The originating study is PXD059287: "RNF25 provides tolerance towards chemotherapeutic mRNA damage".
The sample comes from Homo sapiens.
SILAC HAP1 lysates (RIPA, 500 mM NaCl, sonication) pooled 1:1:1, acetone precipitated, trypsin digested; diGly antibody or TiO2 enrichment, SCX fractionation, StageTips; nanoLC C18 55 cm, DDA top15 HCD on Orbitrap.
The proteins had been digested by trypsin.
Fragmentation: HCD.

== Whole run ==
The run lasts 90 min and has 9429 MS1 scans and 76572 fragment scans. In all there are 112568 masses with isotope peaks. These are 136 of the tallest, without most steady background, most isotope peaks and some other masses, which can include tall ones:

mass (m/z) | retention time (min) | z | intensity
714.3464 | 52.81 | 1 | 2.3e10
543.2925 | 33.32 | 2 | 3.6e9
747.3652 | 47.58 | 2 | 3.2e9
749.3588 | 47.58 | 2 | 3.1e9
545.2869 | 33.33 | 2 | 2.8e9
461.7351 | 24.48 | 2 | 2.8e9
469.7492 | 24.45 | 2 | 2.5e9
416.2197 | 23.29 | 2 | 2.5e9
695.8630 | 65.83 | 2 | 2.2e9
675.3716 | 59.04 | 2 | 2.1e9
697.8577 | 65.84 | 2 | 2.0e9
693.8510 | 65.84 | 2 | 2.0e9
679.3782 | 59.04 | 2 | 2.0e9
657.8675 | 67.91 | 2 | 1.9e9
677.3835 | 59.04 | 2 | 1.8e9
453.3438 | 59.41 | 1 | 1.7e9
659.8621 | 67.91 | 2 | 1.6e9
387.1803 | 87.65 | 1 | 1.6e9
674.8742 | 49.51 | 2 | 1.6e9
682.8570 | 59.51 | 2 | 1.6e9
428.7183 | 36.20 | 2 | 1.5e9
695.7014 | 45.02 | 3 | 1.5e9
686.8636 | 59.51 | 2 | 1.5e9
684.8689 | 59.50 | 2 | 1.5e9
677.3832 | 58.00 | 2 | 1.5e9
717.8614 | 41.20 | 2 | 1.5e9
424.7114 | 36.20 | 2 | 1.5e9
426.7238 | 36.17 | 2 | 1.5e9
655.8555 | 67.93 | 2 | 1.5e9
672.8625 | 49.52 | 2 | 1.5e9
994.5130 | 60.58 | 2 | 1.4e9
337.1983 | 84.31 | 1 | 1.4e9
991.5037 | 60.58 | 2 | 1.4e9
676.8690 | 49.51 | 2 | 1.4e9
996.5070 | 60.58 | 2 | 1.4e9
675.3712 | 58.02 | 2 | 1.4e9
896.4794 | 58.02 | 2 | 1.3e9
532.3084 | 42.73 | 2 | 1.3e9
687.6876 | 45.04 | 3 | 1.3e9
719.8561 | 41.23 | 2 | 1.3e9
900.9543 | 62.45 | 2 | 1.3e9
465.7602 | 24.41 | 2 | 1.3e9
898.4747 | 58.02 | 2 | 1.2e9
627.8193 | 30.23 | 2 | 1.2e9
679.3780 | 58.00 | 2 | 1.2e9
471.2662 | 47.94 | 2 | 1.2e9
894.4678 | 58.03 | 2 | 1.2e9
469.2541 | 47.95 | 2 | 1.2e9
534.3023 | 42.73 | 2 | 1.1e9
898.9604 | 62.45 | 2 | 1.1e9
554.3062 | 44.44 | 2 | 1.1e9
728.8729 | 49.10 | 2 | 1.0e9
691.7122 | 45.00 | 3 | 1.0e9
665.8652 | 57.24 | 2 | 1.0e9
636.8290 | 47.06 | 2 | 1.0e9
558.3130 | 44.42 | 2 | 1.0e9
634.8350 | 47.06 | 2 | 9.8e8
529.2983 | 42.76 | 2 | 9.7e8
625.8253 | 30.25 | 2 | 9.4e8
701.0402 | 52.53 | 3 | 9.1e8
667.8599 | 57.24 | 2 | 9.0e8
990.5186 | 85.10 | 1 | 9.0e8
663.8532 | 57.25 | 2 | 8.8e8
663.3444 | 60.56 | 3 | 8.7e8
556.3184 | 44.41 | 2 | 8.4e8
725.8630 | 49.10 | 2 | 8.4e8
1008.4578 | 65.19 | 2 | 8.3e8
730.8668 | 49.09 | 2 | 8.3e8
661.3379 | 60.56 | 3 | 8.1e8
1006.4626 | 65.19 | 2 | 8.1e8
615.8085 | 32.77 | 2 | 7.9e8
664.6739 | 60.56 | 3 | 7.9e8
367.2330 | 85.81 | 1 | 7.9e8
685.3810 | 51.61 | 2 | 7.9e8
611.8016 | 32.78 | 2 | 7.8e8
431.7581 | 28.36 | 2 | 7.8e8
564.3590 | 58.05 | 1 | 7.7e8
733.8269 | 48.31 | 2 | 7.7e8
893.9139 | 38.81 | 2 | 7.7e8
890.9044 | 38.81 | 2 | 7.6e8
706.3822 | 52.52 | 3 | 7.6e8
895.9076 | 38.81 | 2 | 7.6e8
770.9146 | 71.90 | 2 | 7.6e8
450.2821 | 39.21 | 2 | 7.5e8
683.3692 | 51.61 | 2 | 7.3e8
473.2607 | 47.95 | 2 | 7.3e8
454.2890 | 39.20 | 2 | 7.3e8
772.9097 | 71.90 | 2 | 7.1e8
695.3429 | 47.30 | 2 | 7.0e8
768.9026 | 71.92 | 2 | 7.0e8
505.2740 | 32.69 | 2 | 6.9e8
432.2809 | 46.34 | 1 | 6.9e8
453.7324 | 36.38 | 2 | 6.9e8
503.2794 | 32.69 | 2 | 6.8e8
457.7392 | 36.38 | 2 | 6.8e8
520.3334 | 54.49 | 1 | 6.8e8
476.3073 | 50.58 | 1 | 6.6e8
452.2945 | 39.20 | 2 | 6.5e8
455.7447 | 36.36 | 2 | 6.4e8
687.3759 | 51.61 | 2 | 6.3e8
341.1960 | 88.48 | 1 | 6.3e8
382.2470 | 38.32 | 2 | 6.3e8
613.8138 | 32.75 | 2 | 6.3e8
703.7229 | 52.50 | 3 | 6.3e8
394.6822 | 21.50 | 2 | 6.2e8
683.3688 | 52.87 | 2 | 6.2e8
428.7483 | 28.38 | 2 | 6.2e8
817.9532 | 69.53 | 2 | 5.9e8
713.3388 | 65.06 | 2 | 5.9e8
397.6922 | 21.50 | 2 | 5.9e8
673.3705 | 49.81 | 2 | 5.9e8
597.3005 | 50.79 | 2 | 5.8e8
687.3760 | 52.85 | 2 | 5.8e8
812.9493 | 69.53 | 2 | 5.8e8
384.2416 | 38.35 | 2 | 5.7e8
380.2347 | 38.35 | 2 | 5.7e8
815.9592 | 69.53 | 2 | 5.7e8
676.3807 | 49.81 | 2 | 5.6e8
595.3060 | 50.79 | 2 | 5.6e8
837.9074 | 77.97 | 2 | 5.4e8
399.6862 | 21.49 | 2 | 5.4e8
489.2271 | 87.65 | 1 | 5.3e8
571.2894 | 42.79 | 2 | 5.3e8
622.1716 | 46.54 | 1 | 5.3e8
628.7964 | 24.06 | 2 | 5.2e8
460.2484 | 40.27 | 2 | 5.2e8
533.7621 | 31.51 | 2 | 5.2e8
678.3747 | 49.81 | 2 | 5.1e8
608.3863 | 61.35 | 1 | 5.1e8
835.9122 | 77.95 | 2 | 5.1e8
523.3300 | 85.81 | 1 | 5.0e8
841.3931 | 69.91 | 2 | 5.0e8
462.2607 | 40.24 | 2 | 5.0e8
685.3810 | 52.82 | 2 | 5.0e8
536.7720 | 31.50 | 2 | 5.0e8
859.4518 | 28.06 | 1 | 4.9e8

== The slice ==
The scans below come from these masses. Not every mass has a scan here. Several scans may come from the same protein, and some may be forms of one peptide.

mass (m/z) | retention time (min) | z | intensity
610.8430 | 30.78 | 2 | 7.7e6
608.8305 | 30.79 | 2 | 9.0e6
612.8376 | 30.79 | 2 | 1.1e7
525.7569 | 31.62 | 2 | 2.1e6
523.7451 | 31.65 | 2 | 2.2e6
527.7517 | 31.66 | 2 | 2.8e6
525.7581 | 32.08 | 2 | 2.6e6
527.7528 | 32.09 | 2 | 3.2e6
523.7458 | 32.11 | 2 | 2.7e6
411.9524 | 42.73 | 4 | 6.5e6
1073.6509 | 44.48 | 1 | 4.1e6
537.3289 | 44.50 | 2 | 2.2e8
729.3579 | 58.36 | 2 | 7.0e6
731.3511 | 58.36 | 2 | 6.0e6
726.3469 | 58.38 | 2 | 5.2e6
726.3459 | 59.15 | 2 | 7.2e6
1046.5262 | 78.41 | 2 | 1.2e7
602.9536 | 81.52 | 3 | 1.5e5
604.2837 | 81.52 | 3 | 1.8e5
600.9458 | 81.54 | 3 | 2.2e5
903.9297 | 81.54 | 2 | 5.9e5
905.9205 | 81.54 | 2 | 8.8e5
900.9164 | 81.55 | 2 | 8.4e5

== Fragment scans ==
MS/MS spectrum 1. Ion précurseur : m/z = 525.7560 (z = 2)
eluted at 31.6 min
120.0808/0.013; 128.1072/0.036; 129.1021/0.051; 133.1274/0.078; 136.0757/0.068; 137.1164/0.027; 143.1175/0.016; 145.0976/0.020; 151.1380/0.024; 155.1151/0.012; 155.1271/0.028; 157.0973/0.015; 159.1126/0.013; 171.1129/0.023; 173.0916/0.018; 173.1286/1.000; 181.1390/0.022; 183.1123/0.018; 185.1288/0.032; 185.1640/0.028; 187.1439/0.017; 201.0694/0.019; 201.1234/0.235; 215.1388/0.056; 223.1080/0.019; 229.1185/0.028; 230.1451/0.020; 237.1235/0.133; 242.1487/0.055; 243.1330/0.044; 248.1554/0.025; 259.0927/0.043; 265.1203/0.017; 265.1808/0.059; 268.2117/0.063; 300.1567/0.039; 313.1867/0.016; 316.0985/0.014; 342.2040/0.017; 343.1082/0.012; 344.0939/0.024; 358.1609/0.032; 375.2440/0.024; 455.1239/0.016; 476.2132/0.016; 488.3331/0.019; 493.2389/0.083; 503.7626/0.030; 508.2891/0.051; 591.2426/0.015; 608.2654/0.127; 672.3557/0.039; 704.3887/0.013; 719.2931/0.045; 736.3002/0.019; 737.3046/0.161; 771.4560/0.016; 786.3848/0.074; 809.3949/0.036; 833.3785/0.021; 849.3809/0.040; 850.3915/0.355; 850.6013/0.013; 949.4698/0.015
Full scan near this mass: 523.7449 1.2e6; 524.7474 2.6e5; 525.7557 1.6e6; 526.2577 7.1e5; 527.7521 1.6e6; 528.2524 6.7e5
Assigned peaks:
mz,ion
151.1380,y1
265.1808,y2
493.2389,y3
608.2654,y4
737.3046,y5
850.3915,y6
201.1234,b2
133.1274,y1-H2O
248.1554,y2-NH3
476.2132,y3-NH3
591.2426,y4-NH3
719.2931,y5-H2O
183.1123,b2-H2O
173.1286,a2
215.1388,internal IE-CO
243.1330,internal IE
316.0985,internal DC[+125.0477]-CO
342.2040,internal VIE
343.1082,internal C[+125.0477]N
344.0939,internal DC[+125.0477]
358.1609,internal IED
Rank 1: TVIEDC[+125.0477]NK[+4.0251] - 90%
From: Kinetochore protein Nuf2 (NUF2, Q9BZD4)

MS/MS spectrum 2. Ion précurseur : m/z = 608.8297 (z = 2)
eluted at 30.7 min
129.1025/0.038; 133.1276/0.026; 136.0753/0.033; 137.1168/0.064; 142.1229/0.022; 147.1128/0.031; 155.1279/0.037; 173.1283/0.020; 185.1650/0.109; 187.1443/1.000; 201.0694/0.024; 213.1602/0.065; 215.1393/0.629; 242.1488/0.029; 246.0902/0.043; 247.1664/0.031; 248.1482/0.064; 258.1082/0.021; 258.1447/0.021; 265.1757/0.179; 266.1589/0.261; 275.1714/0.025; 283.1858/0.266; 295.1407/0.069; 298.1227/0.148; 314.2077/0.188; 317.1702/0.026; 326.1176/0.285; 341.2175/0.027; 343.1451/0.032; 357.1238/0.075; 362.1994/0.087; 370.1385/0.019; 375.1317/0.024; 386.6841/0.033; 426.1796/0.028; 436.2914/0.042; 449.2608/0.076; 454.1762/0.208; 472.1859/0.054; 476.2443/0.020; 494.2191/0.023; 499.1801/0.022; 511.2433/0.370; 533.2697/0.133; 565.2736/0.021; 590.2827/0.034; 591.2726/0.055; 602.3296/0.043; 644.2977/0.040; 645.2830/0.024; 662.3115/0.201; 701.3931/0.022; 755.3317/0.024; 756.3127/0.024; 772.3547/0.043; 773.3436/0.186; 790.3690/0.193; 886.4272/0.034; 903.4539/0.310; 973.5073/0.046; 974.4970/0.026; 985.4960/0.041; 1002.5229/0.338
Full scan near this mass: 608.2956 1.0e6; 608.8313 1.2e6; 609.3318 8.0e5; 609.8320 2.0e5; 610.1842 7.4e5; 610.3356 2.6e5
Assigned peaks:
mz,ion
147.1128,y1
275.1714,y2
362.1994,y3
476.2443,y4
533.2697,y5
662.3115,y6
790.3690,y7
903.4539,y8
1002.5229,y9
215.1393,b2
314.2077,b3
129.1025,y1-H2O
258.1447,y2-NH3
644.2977,y6-H2O
645.2830,y6-NH3
772.3547,y7-H2O
773.3436,y7-NH3
386.6841,y7-H2O++
886.4272,y8-NH3
985.4960,y9-NH3
187.1443,a2
185.1650,internal IV-CO
213.1602,internal IV
242.1488,internal LQ
258.1082,internal QE
341.2175,internal VLQ
Rank 1: TIVLQEGNSQK - 99%
From: Kinetochore protein Nuf2 (NUF2, Q9BZD4)

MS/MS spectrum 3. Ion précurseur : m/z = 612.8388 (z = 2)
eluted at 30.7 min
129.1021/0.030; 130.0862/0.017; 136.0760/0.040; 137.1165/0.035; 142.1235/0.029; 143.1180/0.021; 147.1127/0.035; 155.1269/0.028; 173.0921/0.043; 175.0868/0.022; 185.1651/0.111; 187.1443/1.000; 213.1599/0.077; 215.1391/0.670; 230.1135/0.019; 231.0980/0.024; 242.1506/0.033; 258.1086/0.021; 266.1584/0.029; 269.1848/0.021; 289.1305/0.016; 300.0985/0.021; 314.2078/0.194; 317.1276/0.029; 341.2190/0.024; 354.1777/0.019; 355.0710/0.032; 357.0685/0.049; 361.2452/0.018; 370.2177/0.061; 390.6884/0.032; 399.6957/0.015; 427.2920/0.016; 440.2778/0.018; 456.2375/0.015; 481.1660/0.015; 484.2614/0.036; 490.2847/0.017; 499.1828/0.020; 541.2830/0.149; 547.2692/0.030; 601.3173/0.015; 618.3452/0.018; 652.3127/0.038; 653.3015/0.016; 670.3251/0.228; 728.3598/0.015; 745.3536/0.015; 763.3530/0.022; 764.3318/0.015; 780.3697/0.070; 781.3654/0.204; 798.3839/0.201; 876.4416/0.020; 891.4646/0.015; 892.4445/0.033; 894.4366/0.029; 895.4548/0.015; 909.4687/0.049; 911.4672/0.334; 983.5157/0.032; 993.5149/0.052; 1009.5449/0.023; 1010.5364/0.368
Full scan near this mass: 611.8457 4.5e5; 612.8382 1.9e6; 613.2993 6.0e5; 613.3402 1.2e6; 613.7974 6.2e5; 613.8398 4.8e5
Against scan 2, the neutral mass is about 8.02 Da heavier. Shared peaks include that scan's b2 and b3. Shifted by that mass: scan 2's y1 to 155.1269, y3 to 370.2177, y4 to 484.2614, y5 to 541.2830, y6 to 670.3251.
Assigned peaks:
mz,ion
155.1269,y1
370.2177,y3
484.2614,y4
541.2830,y5
670.3251,y6
798.3839,y7
399.6957,y7++
911.4672,y8
456.2375,y8++
1010.5364,y9
215.1391,b2
314.2078,b3
427.2920,b4
137.1165,y1-H2O
266.1584,y2-NH3
652.3127,y6-H2O
653.3015,y6-NH3
780.3697,y7-H2O
390.6884,y7-H2O++
894.4366,y8-NH3
993.5149,y9-NH3
187.1443,a2
185.1651,internal IV-CO
213.1599,internal IV
230.1135,internal QE-CO
242.1506,internal LQ
258.1086,internal QE
341.2190,internal VLQ
Rank 1: TIVLQEGNSQK[+8.0142] - 99%
From: Kinetochore protein Nuf2 (NUF2, Q9BZD4)

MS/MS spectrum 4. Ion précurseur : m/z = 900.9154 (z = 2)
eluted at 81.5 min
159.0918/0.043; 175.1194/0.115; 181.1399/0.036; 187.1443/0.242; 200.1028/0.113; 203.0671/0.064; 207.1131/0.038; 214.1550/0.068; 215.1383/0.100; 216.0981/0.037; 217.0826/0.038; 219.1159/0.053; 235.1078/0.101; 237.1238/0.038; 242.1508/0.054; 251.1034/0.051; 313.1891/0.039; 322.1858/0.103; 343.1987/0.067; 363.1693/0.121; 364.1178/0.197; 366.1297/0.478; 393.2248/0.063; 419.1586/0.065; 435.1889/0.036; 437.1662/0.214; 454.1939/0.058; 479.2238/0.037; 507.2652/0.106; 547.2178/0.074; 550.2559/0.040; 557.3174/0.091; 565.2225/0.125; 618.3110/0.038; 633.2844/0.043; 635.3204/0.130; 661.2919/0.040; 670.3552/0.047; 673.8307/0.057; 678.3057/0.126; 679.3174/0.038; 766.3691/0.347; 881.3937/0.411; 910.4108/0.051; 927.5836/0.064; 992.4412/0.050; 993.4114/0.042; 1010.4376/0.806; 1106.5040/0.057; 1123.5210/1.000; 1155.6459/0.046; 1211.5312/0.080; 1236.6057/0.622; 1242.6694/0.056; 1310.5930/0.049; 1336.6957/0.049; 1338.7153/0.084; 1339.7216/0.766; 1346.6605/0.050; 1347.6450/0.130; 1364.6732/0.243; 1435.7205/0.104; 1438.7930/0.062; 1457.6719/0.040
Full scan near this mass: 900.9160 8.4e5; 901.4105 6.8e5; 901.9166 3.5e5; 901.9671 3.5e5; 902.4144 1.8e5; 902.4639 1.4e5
Assigned peaks:
mz,ion
175.1194,y1
322.1858,y2
393.2248,y3
507.2652,y4
635.3204,y5
766.3691,y6
881.3937,y7
1010.4376,y8
1123.5210,y9
1236.6057,y10
1364.6732,y11
1435.7205,y12
203.0671,b2
366.1297,b3
437.1662,b4
565.2225,b5
678.3057,b6
618.3110,y5-NH3
992.4412,y8-H2O
993.4114,y8-NH3
1106.5040,y9-NH3
1346.6605,y11-H2O
1347.6450,y11-NH3
673.8307,y11-H2O++
419.1586,b4-H2O
547.2178,b5-H2O
661.2919,b6-NH3
200.1028,internal AQ
207.1131,internal YA-CO
214.1550,internal QL-CO
235.1078,internal YA
242.1508,internal QL
313.1891,internal AQL
363.1693,internal YAQ
Rank 1: SDYAQLLEDMQNAFR - 99%
From: V-type proton ATPase catalytic subunit A (ATP6V1A, P38606)

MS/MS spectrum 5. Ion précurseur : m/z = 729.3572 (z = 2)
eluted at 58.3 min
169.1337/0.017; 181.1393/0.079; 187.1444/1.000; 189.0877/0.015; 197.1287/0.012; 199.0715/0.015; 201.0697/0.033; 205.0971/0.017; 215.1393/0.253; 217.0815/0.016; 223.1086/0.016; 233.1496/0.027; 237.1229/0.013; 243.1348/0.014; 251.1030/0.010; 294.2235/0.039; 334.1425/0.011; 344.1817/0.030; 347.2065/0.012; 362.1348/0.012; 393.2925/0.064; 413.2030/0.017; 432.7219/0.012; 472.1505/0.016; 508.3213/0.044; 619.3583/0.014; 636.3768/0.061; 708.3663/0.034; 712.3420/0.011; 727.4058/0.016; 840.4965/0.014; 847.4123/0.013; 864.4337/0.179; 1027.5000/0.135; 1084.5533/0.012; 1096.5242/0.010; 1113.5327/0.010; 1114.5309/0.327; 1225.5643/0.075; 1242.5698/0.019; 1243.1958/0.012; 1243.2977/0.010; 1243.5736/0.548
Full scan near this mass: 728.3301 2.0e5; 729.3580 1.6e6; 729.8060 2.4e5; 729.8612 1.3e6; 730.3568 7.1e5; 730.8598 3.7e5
Assigned peaks:
mz,ion
181.1393,y1
294.2235,y2
393.2925,y3
508.3213,y4
636.3768,y5
864.4337,y6
432.7219,y6++
1027.5000,y7
1114.5309,y8
1243.5736,y9
215.1393,b2
344.1817,b3
847.4123,y6-NH3
1096.5242,y8-H2O
1225.5643,y9-H2O
197.1287,b2-H2O
413.2030,b4-H2O
187.1444,a2
189.0877,internal ES-CO
199.0715,internal ES-H2O
217.0815,internal ES
223.1086,internal SY-CO
243.1348,internal IE
251.1030,internal SY
472.1505,internal C[+125.0477]QD
Rank 1: TIESYC[+125.0477]QDVLR[+6.0201] - 90%
From: Guanine nucleotide-binding protein-like 3-like protein (GNL3L, Q9NVN8)

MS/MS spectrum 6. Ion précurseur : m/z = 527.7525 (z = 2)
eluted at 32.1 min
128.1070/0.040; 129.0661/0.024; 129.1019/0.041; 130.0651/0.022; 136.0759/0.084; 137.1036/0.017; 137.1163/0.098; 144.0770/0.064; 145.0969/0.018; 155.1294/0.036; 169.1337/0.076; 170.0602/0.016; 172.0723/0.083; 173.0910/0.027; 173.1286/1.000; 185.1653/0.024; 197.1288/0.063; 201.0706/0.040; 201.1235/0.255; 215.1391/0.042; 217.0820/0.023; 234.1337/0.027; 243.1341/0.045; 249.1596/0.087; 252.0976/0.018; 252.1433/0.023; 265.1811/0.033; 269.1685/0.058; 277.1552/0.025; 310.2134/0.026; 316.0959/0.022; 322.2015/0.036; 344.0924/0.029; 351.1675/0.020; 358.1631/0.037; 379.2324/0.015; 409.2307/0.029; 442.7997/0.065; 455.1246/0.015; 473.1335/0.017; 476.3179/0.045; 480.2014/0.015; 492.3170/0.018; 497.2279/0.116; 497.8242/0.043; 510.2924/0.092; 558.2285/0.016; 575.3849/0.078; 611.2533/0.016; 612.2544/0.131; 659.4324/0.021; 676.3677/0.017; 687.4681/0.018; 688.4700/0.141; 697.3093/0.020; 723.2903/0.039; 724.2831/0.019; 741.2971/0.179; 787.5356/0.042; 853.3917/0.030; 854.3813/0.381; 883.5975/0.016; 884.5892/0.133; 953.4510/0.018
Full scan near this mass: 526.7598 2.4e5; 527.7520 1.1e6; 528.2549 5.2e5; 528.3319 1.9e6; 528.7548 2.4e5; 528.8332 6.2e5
Compared with scan 1, this peptide measures about 3.99 Da heavier. Recurring here: scan 1's b2. Shifted by that mass: scan 1's y1 to 155.1294, y2 to 269.1685, y3 to 497.2279, y4 to 612.2544, y5 to 741.2971.
Assigned peaks:
mz,ion
155.1294,y1
269.1685,y2
497.2279,y3
612.2544,y4
741.2971,y5
854.3813,y6
953.4510,y7
201.1235,b2
137.1163,y1-H2O
252.1433,y2-NH3
480.2014,y3-NH3
723.2903,y5-H2O
173.1286,a2
215.1391,internal IE-CO
243.1341,internal IE
316.0959,internal DC[+125.0477]-CO
344.0924,internal DC[+125.0477]
358.1631,internal IED
455.1246,internal EDC[+125.0477]-H2O
473.1335,internal EDC[+125.0477]
Rank 1: TVIEDC[+125.0477]NK[+8.0142] - 90%
From: Kinetochore protein Nuf2 (NUF2, Q9BZD4)

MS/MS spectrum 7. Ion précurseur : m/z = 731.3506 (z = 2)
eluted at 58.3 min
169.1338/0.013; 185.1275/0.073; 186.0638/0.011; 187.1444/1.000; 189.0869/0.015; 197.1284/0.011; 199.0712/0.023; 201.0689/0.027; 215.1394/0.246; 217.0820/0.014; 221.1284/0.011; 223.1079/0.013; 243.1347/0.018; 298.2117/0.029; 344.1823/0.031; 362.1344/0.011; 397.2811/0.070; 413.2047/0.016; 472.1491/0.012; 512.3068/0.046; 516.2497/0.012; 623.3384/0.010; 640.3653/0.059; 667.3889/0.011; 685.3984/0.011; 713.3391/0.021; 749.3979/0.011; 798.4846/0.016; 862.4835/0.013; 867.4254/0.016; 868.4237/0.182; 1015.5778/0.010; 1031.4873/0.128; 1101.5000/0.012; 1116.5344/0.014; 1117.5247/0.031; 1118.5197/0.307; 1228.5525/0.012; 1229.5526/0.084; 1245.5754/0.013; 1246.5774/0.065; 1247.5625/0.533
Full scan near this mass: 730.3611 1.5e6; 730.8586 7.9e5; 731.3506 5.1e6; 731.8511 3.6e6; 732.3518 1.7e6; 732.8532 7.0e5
Against scan 5, this peptide measures about 3.99 Da heavier. Recurring here: that scan's b2 and b3. Moved by the same mass: scan 5's y1 to 185.1275, y2 to 298.2117, y3 to 397.2811, y4 to 512.3068, y5 to 640.3653.
Assigned peaks:
mz,ion
185.1275,y1
298.2117,y2
397.2811,y3
512.3068,y4
640.3653,y5
868.4237,y6
1031.4873,y7
516.2497,y7++
1118.5197,y8
1247.5625,y9
215.1394,b2
344.1823,b3
623.3384,y5-NH3
1101.5000,y8-NH3
1229.5526,y9-H2O
197.1284,b2-H2O
413.2047,b4-H2O
187.1444,a2
189.0869,internal ES-CO
199.0712,internal ES-H2O
217.0820,internal ES
243.1347,internal IE
472.1491,internal C[+125.0477]QD
Rank 1: TIESYC[+125.0477]QDVLR[+10.0083] - 90%
From: Guanine nucleotide-binding protein-like 3-like protein (GNL3L, Q9NVN8)

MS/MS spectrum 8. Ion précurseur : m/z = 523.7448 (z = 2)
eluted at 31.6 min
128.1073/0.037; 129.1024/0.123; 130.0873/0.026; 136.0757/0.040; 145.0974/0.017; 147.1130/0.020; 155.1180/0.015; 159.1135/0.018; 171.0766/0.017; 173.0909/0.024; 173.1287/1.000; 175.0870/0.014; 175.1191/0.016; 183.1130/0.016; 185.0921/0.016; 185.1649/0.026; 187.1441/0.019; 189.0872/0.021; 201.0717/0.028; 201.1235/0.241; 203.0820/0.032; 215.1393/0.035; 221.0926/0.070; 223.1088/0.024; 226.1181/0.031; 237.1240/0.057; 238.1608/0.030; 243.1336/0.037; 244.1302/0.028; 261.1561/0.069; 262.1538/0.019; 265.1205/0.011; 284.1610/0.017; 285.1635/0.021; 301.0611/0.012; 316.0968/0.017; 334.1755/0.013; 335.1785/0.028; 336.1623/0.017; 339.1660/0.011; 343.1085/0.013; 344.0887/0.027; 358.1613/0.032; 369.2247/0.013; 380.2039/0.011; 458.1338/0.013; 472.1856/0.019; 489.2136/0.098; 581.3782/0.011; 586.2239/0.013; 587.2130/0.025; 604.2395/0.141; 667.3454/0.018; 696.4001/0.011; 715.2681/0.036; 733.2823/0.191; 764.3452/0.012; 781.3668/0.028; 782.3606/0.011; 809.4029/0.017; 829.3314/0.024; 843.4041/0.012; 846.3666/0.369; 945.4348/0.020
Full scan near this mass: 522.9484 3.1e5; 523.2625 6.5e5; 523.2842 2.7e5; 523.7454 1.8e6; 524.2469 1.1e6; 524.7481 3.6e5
Compared with scan 1, this peptide measures about 4.02 Da lighter. The peaks in common include scan 1's b2. Moved by the same mass: that scan's y1 to 147.1130, y2 to 261.1561, y3 to 489.2136, y4 to 604.2395, y5 to 733.2823.
Assigned peaks:
mz,ion
147.1130,y1
261.1561,y2
489.2136,y3
604.2395,y4
733.2823,y5
846.3666,y6
945.4348,y7
201.1235,b2
129.1024,y1-H2O
130.0873,y1-NH3
244.1302,y2-NH3
472.1856,y3-NH3
586.2239,y4-H2O
587.2130,y4-NH3
715.2681,y5-H2O
183.1130,b2-H2O
173.1287,a2
215.1393,internal IE-CO
243.1336,internal IE
316.0968,internal DC[+125.0477]-CO
343.1085,internal C[+125.0477]N
344.0887,internal DC[+125.0477]
358.1613,internal IED
458.1338,internal DC[+125.0477]N
Rank 1: TVIEDC[+125.0477]NK - 90%
From: Kinetochore protein Nuf2 (NUF2, Q9BZD4)

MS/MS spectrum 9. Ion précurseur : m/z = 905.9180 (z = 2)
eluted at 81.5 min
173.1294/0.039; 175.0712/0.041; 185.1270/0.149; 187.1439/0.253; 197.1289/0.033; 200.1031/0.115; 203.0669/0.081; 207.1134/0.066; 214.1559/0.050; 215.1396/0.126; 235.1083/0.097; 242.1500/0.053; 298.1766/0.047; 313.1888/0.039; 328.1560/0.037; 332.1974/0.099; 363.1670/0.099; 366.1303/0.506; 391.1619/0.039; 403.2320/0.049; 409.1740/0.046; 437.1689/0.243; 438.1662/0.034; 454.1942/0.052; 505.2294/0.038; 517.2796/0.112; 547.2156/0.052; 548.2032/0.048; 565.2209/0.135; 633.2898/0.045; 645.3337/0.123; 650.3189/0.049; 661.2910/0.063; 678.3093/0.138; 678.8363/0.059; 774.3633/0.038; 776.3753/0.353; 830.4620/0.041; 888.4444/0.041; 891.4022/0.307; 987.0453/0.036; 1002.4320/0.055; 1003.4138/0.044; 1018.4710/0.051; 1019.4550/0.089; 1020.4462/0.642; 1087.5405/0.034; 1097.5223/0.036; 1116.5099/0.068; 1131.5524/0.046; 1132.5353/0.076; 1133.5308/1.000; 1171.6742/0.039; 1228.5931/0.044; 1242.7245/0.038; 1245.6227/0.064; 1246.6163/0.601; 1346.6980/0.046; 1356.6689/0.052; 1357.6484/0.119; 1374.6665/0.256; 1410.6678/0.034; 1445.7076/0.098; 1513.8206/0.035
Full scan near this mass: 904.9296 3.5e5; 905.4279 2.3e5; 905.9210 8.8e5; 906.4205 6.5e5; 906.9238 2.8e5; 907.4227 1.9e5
Against scan 4, this peptide measures about 10.01 Da heavier. Recurring here: scan 4's b2, b3, b4, b5 and b6. Shifted by that mass: that scan's y1 to 185.1270, y2 to 332.1974, y3 to 403.2320, y4 to 517.2796, y5 to 645.3337.
Assigned peaks:
mz,ion
185.1270,y1
332.1974,y2
403.2320,y3
517.2796,y4
645.3337,y5
776.3753,y6
891.4022,y7
1020.4462,y8
1133.5308,y9
1246.6163,y10
1374.6665,y11
1445.7076,y12
203.0669,b2
366.1303,b3
437.1689,b4
565.2209,b5
678.3093,b6
1002.4320,y8-H2O
1003.4138,y8-NH3
1116.5099,y9-NH3
1228.5931,y10-H2O
1356.6689,y11-H2O
1357.6484,y11-NH3
678.8363,y11-H2O++
547.2156,b5-H2O
548.2032,b5-NH3
661.2910,b6-NH3
774.3633,b7-NH3
175.0712,a2
409.1740,a4
650.3189,a6
200.1031,internal AQ
207.1134,internal YA-CO
214.1559,internal QL-CO
235.1083,internal YA
242.1500,internal QL
313.1888,internal AQL
363.1670,internal YAQ
Rank 1: SDYAQLLEDMQNAFR[+10.0083] - 99%
From: V-type proton ATPase catalytic subunit A (ATP6V1A, P38606)

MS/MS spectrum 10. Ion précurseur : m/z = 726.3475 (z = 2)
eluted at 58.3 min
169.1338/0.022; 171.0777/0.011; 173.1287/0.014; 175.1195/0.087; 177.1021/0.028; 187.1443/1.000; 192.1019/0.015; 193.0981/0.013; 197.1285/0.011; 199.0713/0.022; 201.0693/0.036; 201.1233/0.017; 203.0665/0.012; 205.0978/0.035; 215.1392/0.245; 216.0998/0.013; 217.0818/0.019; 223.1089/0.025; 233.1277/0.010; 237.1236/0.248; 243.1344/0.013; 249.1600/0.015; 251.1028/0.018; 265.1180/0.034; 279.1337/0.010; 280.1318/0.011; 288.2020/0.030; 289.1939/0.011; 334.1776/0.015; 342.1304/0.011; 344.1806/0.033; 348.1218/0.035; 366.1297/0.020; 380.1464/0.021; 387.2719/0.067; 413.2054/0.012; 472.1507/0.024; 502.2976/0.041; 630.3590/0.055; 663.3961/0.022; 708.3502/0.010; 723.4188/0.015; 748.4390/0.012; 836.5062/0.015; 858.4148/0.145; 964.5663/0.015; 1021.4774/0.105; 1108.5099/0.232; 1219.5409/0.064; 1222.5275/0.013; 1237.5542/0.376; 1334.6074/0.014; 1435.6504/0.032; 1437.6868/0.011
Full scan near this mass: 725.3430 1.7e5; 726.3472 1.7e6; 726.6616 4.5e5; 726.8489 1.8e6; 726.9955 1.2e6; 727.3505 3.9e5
Compared with scan 5, the neutral mass is about 6.02 Da lighter. The peaks in common include that scan's b2 and b3. Shifted by that mass: scan 5's y1 to 175.1195, y2 to 288.2020, y3 to 387.2719, y4 to 502.2976, y5 to 630.3590.
Assigned peaks:
mz,ion
175.1195,y1
288.2020,y2
387.2719,y3
502.2976,y4
630.3590,y5
858.4148,y6
1021.4774,y7
1108.5099,y8
1237.5542,y9
215.1392,b2
344.1806,b3
1219.5409,y9-H2O
197.1285,b2-H2O
413.2054,b4-H2O
187.1443,a2
199.0713,internal ES-H2O
217.0818,internal ES
223.1089,internal SY-CO
243.1344,internal IE
251.1028,internal SY
380.1464,internal ESY
472.1507,internal C[+125.0477]QD
Rank 1: TIESYC[+125.0477]QDVLR - 90%
From: Guanine nucleotide-binding protein-like 3-like protein (GNL3L, Q9NVN8)

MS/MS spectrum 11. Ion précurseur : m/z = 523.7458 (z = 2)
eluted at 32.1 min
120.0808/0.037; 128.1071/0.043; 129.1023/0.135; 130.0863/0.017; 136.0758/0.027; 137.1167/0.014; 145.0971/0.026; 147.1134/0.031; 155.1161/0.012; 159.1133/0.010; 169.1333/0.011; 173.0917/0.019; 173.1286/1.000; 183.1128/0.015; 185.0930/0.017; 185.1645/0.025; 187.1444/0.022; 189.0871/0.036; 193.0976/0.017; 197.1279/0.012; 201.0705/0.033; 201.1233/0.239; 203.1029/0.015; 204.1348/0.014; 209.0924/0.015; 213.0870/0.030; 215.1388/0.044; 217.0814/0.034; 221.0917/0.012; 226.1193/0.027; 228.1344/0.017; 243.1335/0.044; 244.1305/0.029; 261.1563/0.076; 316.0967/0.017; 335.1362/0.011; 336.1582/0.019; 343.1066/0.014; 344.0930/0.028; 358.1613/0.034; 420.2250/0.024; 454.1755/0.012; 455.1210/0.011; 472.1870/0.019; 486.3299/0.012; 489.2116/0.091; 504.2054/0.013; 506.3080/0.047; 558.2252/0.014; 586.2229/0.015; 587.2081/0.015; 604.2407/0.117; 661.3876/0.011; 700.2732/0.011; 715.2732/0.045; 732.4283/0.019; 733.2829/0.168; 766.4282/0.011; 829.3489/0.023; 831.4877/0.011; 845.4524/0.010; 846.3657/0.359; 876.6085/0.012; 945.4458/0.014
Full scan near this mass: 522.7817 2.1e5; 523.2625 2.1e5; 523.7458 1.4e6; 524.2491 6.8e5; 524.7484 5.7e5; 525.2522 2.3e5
The same precursor as scan 8 and at about the same time. Recurring here: that scan's b2, y1, y2, y3, y4, y5, y6 and y7.
Assigned peaks:
mz,ion
147.1134,y1
261.1563,y2
489.2116,y3
604.2407,y4
733.2829,y5
846.3657,y6
945.4458,y7
201.1233,b2
129.1023,y1-H2O
130.0863,y1-NH3
244.1305,y2-NH3
472.1870,y3-NH3
586.2229,y4-H2O
587.2081,y4-NH3
715.2732,y5-H2O
829.3489,y6-NH3
183.1128,b2-H2O
173.1286,a2
215.1388,internal IE-CO
243.1335,internal IE
316.0967,internal DC[+125.0477]-CO
343.1066,internal C[+125.0477]N
344.0930,internal DC[+125.0477]
358.1613,internal IED
Rank 1: TVIEDC[+125.0477]NK - 90%
From: Kinetochore protein Nuf2 (NUF2, Q9BZD4)

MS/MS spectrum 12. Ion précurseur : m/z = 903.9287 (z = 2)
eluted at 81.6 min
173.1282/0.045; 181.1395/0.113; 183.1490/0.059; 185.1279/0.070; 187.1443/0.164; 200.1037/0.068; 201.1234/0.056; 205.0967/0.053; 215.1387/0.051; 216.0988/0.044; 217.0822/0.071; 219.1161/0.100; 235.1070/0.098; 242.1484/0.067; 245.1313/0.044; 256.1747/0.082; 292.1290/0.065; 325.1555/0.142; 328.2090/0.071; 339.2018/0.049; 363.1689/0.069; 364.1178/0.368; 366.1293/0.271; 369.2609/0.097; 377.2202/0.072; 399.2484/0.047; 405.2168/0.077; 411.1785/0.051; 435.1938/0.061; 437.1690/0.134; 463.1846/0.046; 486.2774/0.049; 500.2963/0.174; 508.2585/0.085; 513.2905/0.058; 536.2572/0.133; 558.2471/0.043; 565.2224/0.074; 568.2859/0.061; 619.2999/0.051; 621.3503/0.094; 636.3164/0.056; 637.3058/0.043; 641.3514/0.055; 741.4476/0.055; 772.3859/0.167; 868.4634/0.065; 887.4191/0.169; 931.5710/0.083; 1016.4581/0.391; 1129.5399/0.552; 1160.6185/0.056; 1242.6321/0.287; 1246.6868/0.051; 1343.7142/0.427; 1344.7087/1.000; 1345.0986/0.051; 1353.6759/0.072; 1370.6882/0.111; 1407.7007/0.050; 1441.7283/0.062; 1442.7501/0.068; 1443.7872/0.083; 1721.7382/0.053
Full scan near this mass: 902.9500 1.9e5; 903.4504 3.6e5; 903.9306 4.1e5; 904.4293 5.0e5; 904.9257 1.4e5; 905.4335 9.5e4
Against scan 4, this peptide measures about 6.03 Da heavier. The peaks in common include that scan's b3, b4 and b5. Shifted by that mass: that scan's y1 to 181.1395, y2 to 328.2090, y3 to 399.2484, y4 to 513.2905, y5 to 641.3514.
Assigned peaks:
mz,ion
181.1395,y1
328.2090,y2
399.2484,y3
513.2905,y4
641.3514,y5
772.3859,y6
887.4191,y7
1016.4581,y8
1129.5399,y9
1242.6321,y10
1370.6882,y11
1441.7283,y12
366.1293,b3
437.1690,b4
565.2224,b5
1353.6759,y11-NH3
363.1689,internal YAQ
Rank 1: SDYAQLLEDMQNAFR[+6.0201] - 99%
From: V-type proton ATPase catalytic subunit A (ATP6V1A, P38606)

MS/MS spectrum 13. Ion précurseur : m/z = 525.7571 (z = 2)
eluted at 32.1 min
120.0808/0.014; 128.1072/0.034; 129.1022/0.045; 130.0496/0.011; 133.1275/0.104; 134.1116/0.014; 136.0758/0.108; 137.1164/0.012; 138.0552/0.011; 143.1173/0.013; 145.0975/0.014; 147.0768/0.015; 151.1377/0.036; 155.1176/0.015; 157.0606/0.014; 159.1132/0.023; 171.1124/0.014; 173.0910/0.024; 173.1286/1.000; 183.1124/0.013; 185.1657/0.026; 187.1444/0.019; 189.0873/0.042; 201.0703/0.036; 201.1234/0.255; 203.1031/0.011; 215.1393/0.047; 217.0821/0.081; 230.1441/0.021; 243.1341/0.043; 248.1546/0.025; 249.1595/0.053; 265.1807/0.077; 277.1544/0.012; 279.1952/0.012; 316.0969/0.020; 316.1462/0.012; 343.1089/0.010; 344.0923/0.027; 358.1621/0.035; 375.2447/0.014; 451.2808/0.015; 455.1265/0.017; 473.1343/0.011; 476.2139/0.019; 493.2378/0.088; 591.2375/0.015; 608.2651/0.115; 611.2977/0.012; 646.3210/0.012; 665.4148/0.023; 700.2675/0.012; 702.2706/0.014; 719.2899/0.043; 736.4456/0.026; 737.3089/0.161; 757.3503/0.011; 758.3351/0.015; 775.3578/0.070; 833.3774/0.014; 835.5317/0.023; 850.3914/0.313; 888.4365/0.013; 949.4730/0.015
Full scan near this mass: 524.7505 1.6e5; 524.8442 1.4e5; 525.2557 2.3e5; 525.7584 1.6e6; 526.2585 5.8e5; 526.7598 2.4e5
Same precursor as scan 1 and at about the same time. Recurring here: scan 1's b2, y1, y2, y3, y4, y5 and y6.
Assigned peaks:
mz,ion
151.1377,y1
265.1807,y2
493.2378,y3
608.2651,y4
737.3089,y5
850.3914,y6
201.1234,b2
133.1275,y1-H2O
134.1116,y1-NH3
248.1546,y2-NH3
476.2139,y3-NH3
591.2375,y4-NH3
719.2899,y5-H2O
183.1124,b2-H2O
173.1286,a2
215.1393,internal IE-CO
243.1341,internal IE
316.0969,internal DC[+125.0477]-CO
343.1089,internal C[+125.0477]N
344.0923,internal DC[+125.0477]
358.1621,internal IED
455.1265,internal EDC[+125.0477]-H2O
473.1343,internal EDC[+125.0477]
Rank 1: TVIEDC[+125.0477]NK[+4.0251] - 90%
From: Kinetochore protein Nuf2 (NUF2, Q9BZD4)

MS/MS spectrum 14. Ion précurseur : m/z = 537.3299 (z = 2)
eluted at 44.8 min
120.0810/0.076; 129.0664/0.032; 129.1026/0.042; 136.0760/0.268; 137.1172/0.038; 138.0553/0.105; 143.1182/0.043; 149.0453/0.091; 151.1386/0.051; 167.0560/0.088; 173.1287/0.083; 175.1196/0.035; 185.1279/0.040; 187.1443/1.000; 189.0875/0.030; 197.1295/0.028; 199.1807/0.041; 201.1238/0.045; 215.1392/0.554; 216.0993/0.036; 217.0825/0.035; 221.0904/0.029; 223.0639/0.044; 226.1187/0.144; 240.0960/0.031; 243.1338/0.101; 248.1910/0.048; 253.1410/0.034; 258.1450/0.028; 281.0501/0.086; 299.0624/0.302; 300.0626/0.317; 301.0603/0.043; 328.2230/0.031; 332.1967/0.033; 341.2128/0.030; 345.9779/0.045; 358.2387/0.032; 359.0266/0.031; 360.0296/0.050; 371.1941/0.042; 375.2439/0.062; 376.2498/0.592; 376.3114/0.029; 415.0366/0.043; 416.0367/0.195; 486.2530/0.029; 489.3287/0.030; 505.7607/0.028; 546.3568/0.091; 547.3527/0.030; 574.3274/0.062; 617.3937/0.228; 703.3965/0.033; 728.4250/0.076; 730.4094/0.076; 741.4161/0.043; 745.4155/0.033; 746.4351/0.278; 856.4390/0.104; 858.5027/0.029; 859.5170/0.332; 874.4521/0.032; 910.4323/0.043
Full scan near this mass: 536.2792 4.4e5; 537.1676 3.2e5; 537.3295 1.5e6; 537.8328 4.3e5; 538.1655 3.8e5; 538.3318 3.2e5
Assigned peaks:
mz,ion
151.1386,y1
376.2498,y3
489.3287,y4
546.3568,y5
617.3937,y6
746.4351,y7
859.5170,y8
215.1392,b2
328.2230,b3
358.2387,y3-H2O
728.4250,y7-H2O
197.1295,b2-H2O
187.1443,a2
129.0664,internal AG
226.1187,internal PQ
243.1338,internal IE
371.1941,internal IEAG
Rank 1: TLIEAGLPQK[+4.0251] - 99%
From: Heterogeneous nuclear ribonucleoprotein R (HNRNPR, O43390)

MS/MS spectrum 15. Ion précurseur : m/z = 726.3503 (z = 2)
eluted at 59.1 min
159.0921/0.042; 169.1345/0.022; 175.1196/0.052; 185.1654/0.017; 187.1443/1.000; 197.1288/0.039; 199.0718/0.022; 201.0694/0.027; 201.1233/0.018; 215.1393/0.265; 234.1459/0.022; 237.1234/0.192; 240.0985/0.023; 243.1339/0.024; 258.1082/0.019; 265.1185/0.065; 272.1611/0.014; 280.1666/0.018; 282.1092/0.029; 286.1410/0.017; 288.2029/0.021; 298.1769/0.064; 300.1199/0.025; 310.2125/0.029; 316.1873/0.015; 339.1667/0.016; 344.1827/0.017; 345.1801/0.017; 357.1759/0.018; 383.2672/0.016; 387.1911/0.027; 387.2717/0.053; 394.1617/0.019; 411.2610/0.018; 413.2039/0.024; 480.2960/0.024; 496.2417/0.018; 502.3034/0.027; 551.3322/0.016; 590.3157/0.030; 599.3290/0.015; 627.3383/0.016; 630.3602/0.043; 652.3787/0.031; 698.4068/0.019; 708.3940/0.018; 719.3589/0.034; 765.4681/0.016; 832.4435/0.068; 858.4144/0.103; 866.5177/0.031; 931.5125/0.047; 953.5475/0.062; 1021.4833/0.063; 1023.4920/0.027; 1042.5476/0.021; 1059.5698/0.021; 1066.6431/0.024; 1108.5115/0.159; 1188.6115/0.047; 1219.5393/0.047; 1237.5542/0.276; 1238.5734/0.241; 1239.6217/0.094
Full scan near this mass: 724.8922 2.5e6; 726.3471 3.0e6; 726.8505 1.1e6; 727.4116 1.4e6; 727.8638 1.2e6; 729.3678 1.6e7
The same precursor as scan 10. Recurring here: that scan's y2, y3, y4, y5, y6, y7, y8 and y9.
Assigned peaks:
mz,ion
175.1196,y1
288.2029,y2
387.2717,y3
502.3034,y4
630.3602,y5
858.4144,y6
1021.4833,y7
1108.5115,y8
1237.5542,y9
215.1393,b2
344.1827,b3
1219.5393,y9-H2O
197.1288,b2-H2O
413.2039,b4-H2O
187.1443,a2
316.1873,a3
243.1339,internal IE
Rank 1: TIESYC[+125.0477]QDVLR - 90%
From: Guanine nucleotide-binding protein-like 3-like protein (GNL3L, Q9NVN8)

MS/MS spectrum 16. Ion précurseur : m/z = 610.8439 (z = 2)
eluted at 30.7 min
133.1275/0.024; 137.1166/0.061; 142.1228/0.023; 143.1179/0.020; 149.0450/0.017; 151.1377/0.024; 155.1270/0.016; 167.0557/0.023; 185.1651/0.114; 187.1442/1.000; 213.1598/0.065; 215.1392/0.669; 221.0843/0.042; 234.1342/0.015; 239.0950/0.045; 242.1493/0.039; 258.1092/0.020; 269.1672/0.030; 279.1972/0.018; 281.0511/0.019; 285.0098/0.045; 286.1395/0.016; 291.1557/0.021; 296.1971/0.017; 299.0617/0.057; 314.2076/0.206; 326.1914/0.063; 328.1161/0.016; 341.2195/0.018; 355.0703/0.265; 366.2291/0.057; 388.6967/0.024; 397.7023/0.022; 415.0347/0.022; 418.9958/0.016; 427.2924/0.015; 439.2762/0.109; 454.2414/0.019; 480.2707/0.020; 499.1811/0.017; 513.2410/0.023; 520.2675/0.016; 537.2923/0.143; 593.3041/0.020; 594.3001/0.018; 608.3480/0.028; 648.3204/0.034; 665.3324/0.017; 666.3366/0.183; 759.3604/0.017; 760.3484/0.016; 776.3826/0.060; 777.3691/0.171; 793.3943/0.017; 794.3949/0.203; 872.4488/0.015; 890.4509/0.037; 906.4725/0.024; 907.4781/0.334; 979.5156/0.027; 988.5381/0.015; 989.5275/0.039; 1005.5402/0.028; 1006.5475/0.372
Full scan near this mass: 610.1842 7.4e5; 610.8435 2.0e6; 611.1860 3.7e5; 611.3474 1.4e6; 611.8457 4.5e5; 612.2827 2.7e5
Compared with scan 2, this peptide measures about 4.03 Da heavier. Recurring here: scan 2's b2 and b3. Moved by the same mass: scan 2's y1 to 151.1377, y2 to 279.1972, y3 to 366.2291, y4 to 480.2707, y5 to 537.2923.
Assigned peaks:
mz,ion
151.1377,y1
279.1972,y2
366.2291,y3
480.2707,y4
537.2923,y5
666.3366,y6
794.3949,y7
397.7023,y7++
907.4781,y8
454.2414,y8++
1006.5475,y9
215.1392,b2
314.2076,b3
427.2924,b4
133.1275,y1-H2O
520.2675,y5-NH3
648.3204,y6-H2O
776.3826,y7-H2O
777.3691,y7-NH3
388.6967,y7-H2O++
890.4509,y8-NH3
988.5381,y9-H2O
989.5275,y9-NH3
296.1971,b3-H2O
187.1442,a2
185.1651,internal IV-CO
213.1598,internal IV
242.1493,internal LQ
258.1092,internal QE
341.2195,internal VLQ
Rank 1: TIVLQEGNSQK[+4.0251] - 99%
From: Kinetochore protein Nuf2 (NUF2, Q9BZD4)

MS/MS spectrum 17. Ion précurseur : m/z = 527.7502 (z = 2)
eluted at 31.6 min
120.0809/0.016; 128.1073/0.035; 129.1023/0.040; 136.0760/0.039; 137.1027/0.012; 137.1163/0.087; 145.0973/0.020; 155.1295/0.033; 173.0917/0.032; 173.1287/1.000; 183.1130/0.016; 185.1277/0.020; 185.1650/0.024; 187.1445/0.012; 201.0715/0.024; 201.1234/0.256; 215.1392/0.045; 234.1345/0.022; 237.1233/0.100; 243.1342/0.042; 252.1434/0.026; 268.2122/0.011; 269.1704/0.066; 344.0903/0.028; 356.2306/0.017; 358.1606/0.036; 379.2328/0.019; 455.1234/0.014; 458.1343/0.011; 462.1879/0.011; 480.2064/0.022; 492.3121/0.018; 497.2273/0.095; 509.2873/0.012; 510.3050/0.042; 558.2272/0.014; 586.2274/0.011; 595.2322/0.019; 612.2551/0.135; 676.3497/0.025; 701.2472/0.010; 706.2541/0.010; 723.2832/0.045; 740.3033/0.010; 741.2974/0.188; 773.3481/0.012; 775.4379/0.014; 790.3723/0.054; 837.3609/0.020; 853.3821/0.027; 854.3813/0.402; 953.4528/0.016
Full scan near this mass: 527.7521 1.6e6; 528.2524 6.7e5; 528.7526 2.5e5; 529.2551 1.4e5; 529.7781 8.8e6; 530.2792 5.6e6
Same precursor as scan 6 and at about the same time. The peaks in common include scan 6's b2, y1, y2, y3, y4, y5, y6 and y7.
Assigned peaks:
mz,ion
155.1295,y1
269.1704,y2
497.2273,y3
612.2551,y4
741.2974,y5
854.3813,y6
953.4528,y7
201.1234,b2
137.1163,y1-H2O
252.1434,y2-NH3
595.2322,y4-NH3
723.2832,y5-H2O
837.3609,y6-NH3
183.1130,b2-H2O
173.1287,a2
215.1392,internal IE-CO
243.1342,internal IE
344.0903,internal DC[+125.0477]
358.1606,internal IED
458.1343,internal DC[+125.0477]N
Rank 1: TVIEDC[+125.0477]NK[+8.0142] - 90%
From: Kinetochore protein Nuf2 (NUF2, Q9BZD4)

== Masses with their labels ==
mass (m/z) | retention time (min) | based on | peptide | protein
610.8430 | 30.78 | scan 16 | TIVLQEGNSQK[+4.0251] | NUF2
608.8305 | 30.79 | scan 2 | TIVLQEGNSQK | NUF2
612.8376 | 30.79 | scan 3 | TIVLQEGNSQK[+8.0142] | NUF2
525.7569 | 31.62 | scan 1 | TVIEDC[+125.0477]NK[+4.0251] | NUF2
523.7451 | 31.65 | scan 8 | TVIEDC[+125.0477]NK | NUF2
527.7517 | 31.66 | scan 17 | TVIEDC[+125.0477]NK[+8.0142] | NUF2
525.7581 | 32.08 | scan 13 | TVIEDC[+125.0477]NK[+4.0251] | NUF2
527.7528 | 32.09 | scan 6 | TVIEDC[+125.0477]NK[+8.0142] | NUF2
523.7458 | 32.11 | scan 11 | TVIEDC[+125.0477]NK | NUF2
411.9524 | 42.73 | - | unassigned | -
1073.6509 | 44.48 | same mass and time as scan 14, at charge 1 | TLIEAGLPQK[+4.0251] | HNRNPR
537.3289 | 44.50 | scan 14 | TLIEAGLPQK[+4.0251] | HNRNPR
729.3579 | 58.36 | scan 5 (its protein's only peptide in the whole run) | TIESYC[+125.0477]QDVLR[+6.0201] | GNL3L (rests on one peptide)
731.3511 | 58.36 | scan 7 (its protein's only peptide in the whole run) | TIESYC[+125.0477]QDVLR[+10.0083] | GNL3L (rests on one peptide)
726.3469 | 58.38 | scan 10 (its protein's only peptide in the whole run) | TIESYC[+125.0477]QDVLR | GNL3L (rests on one peptide)
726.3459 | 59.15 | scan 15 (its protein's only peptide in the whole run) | TIESYC[+125.0477]QDVLR | GNL3L (rests on one peptide)
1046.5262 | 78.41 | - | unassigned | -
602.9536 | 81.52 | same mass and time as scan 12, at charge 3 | SDYAQLLEDMQNAFR[+6.0201] | ATP6V1A
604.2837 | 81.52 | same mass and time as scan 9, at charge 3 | SDYAQLLEDMQNAFR[+10.0083] | ATP6V1A
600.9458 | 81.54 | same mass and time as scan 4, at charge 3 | SDYAQLLEDMQNAFR | ATP6V1A
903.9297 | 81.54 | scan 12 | SDYAQLLEDMQNAFR[+6.0201] | ATP6V1A
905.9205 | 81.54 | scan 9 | SDYAQLLEDMQNAFR[+10.0083] | ATP6V1A
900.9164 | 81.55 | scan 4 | SDYAQLLEDMQNAFR | ATP6V1A

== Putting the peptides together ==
- Scans 1, 2, 3, 6, 8, 11, 13, 16 and 17: 2 peptides of Kinetochore protein Nuf2 (NUF2, Q9BZD4). These scans cover residues 202-212 and 372-379 of its 464 residues.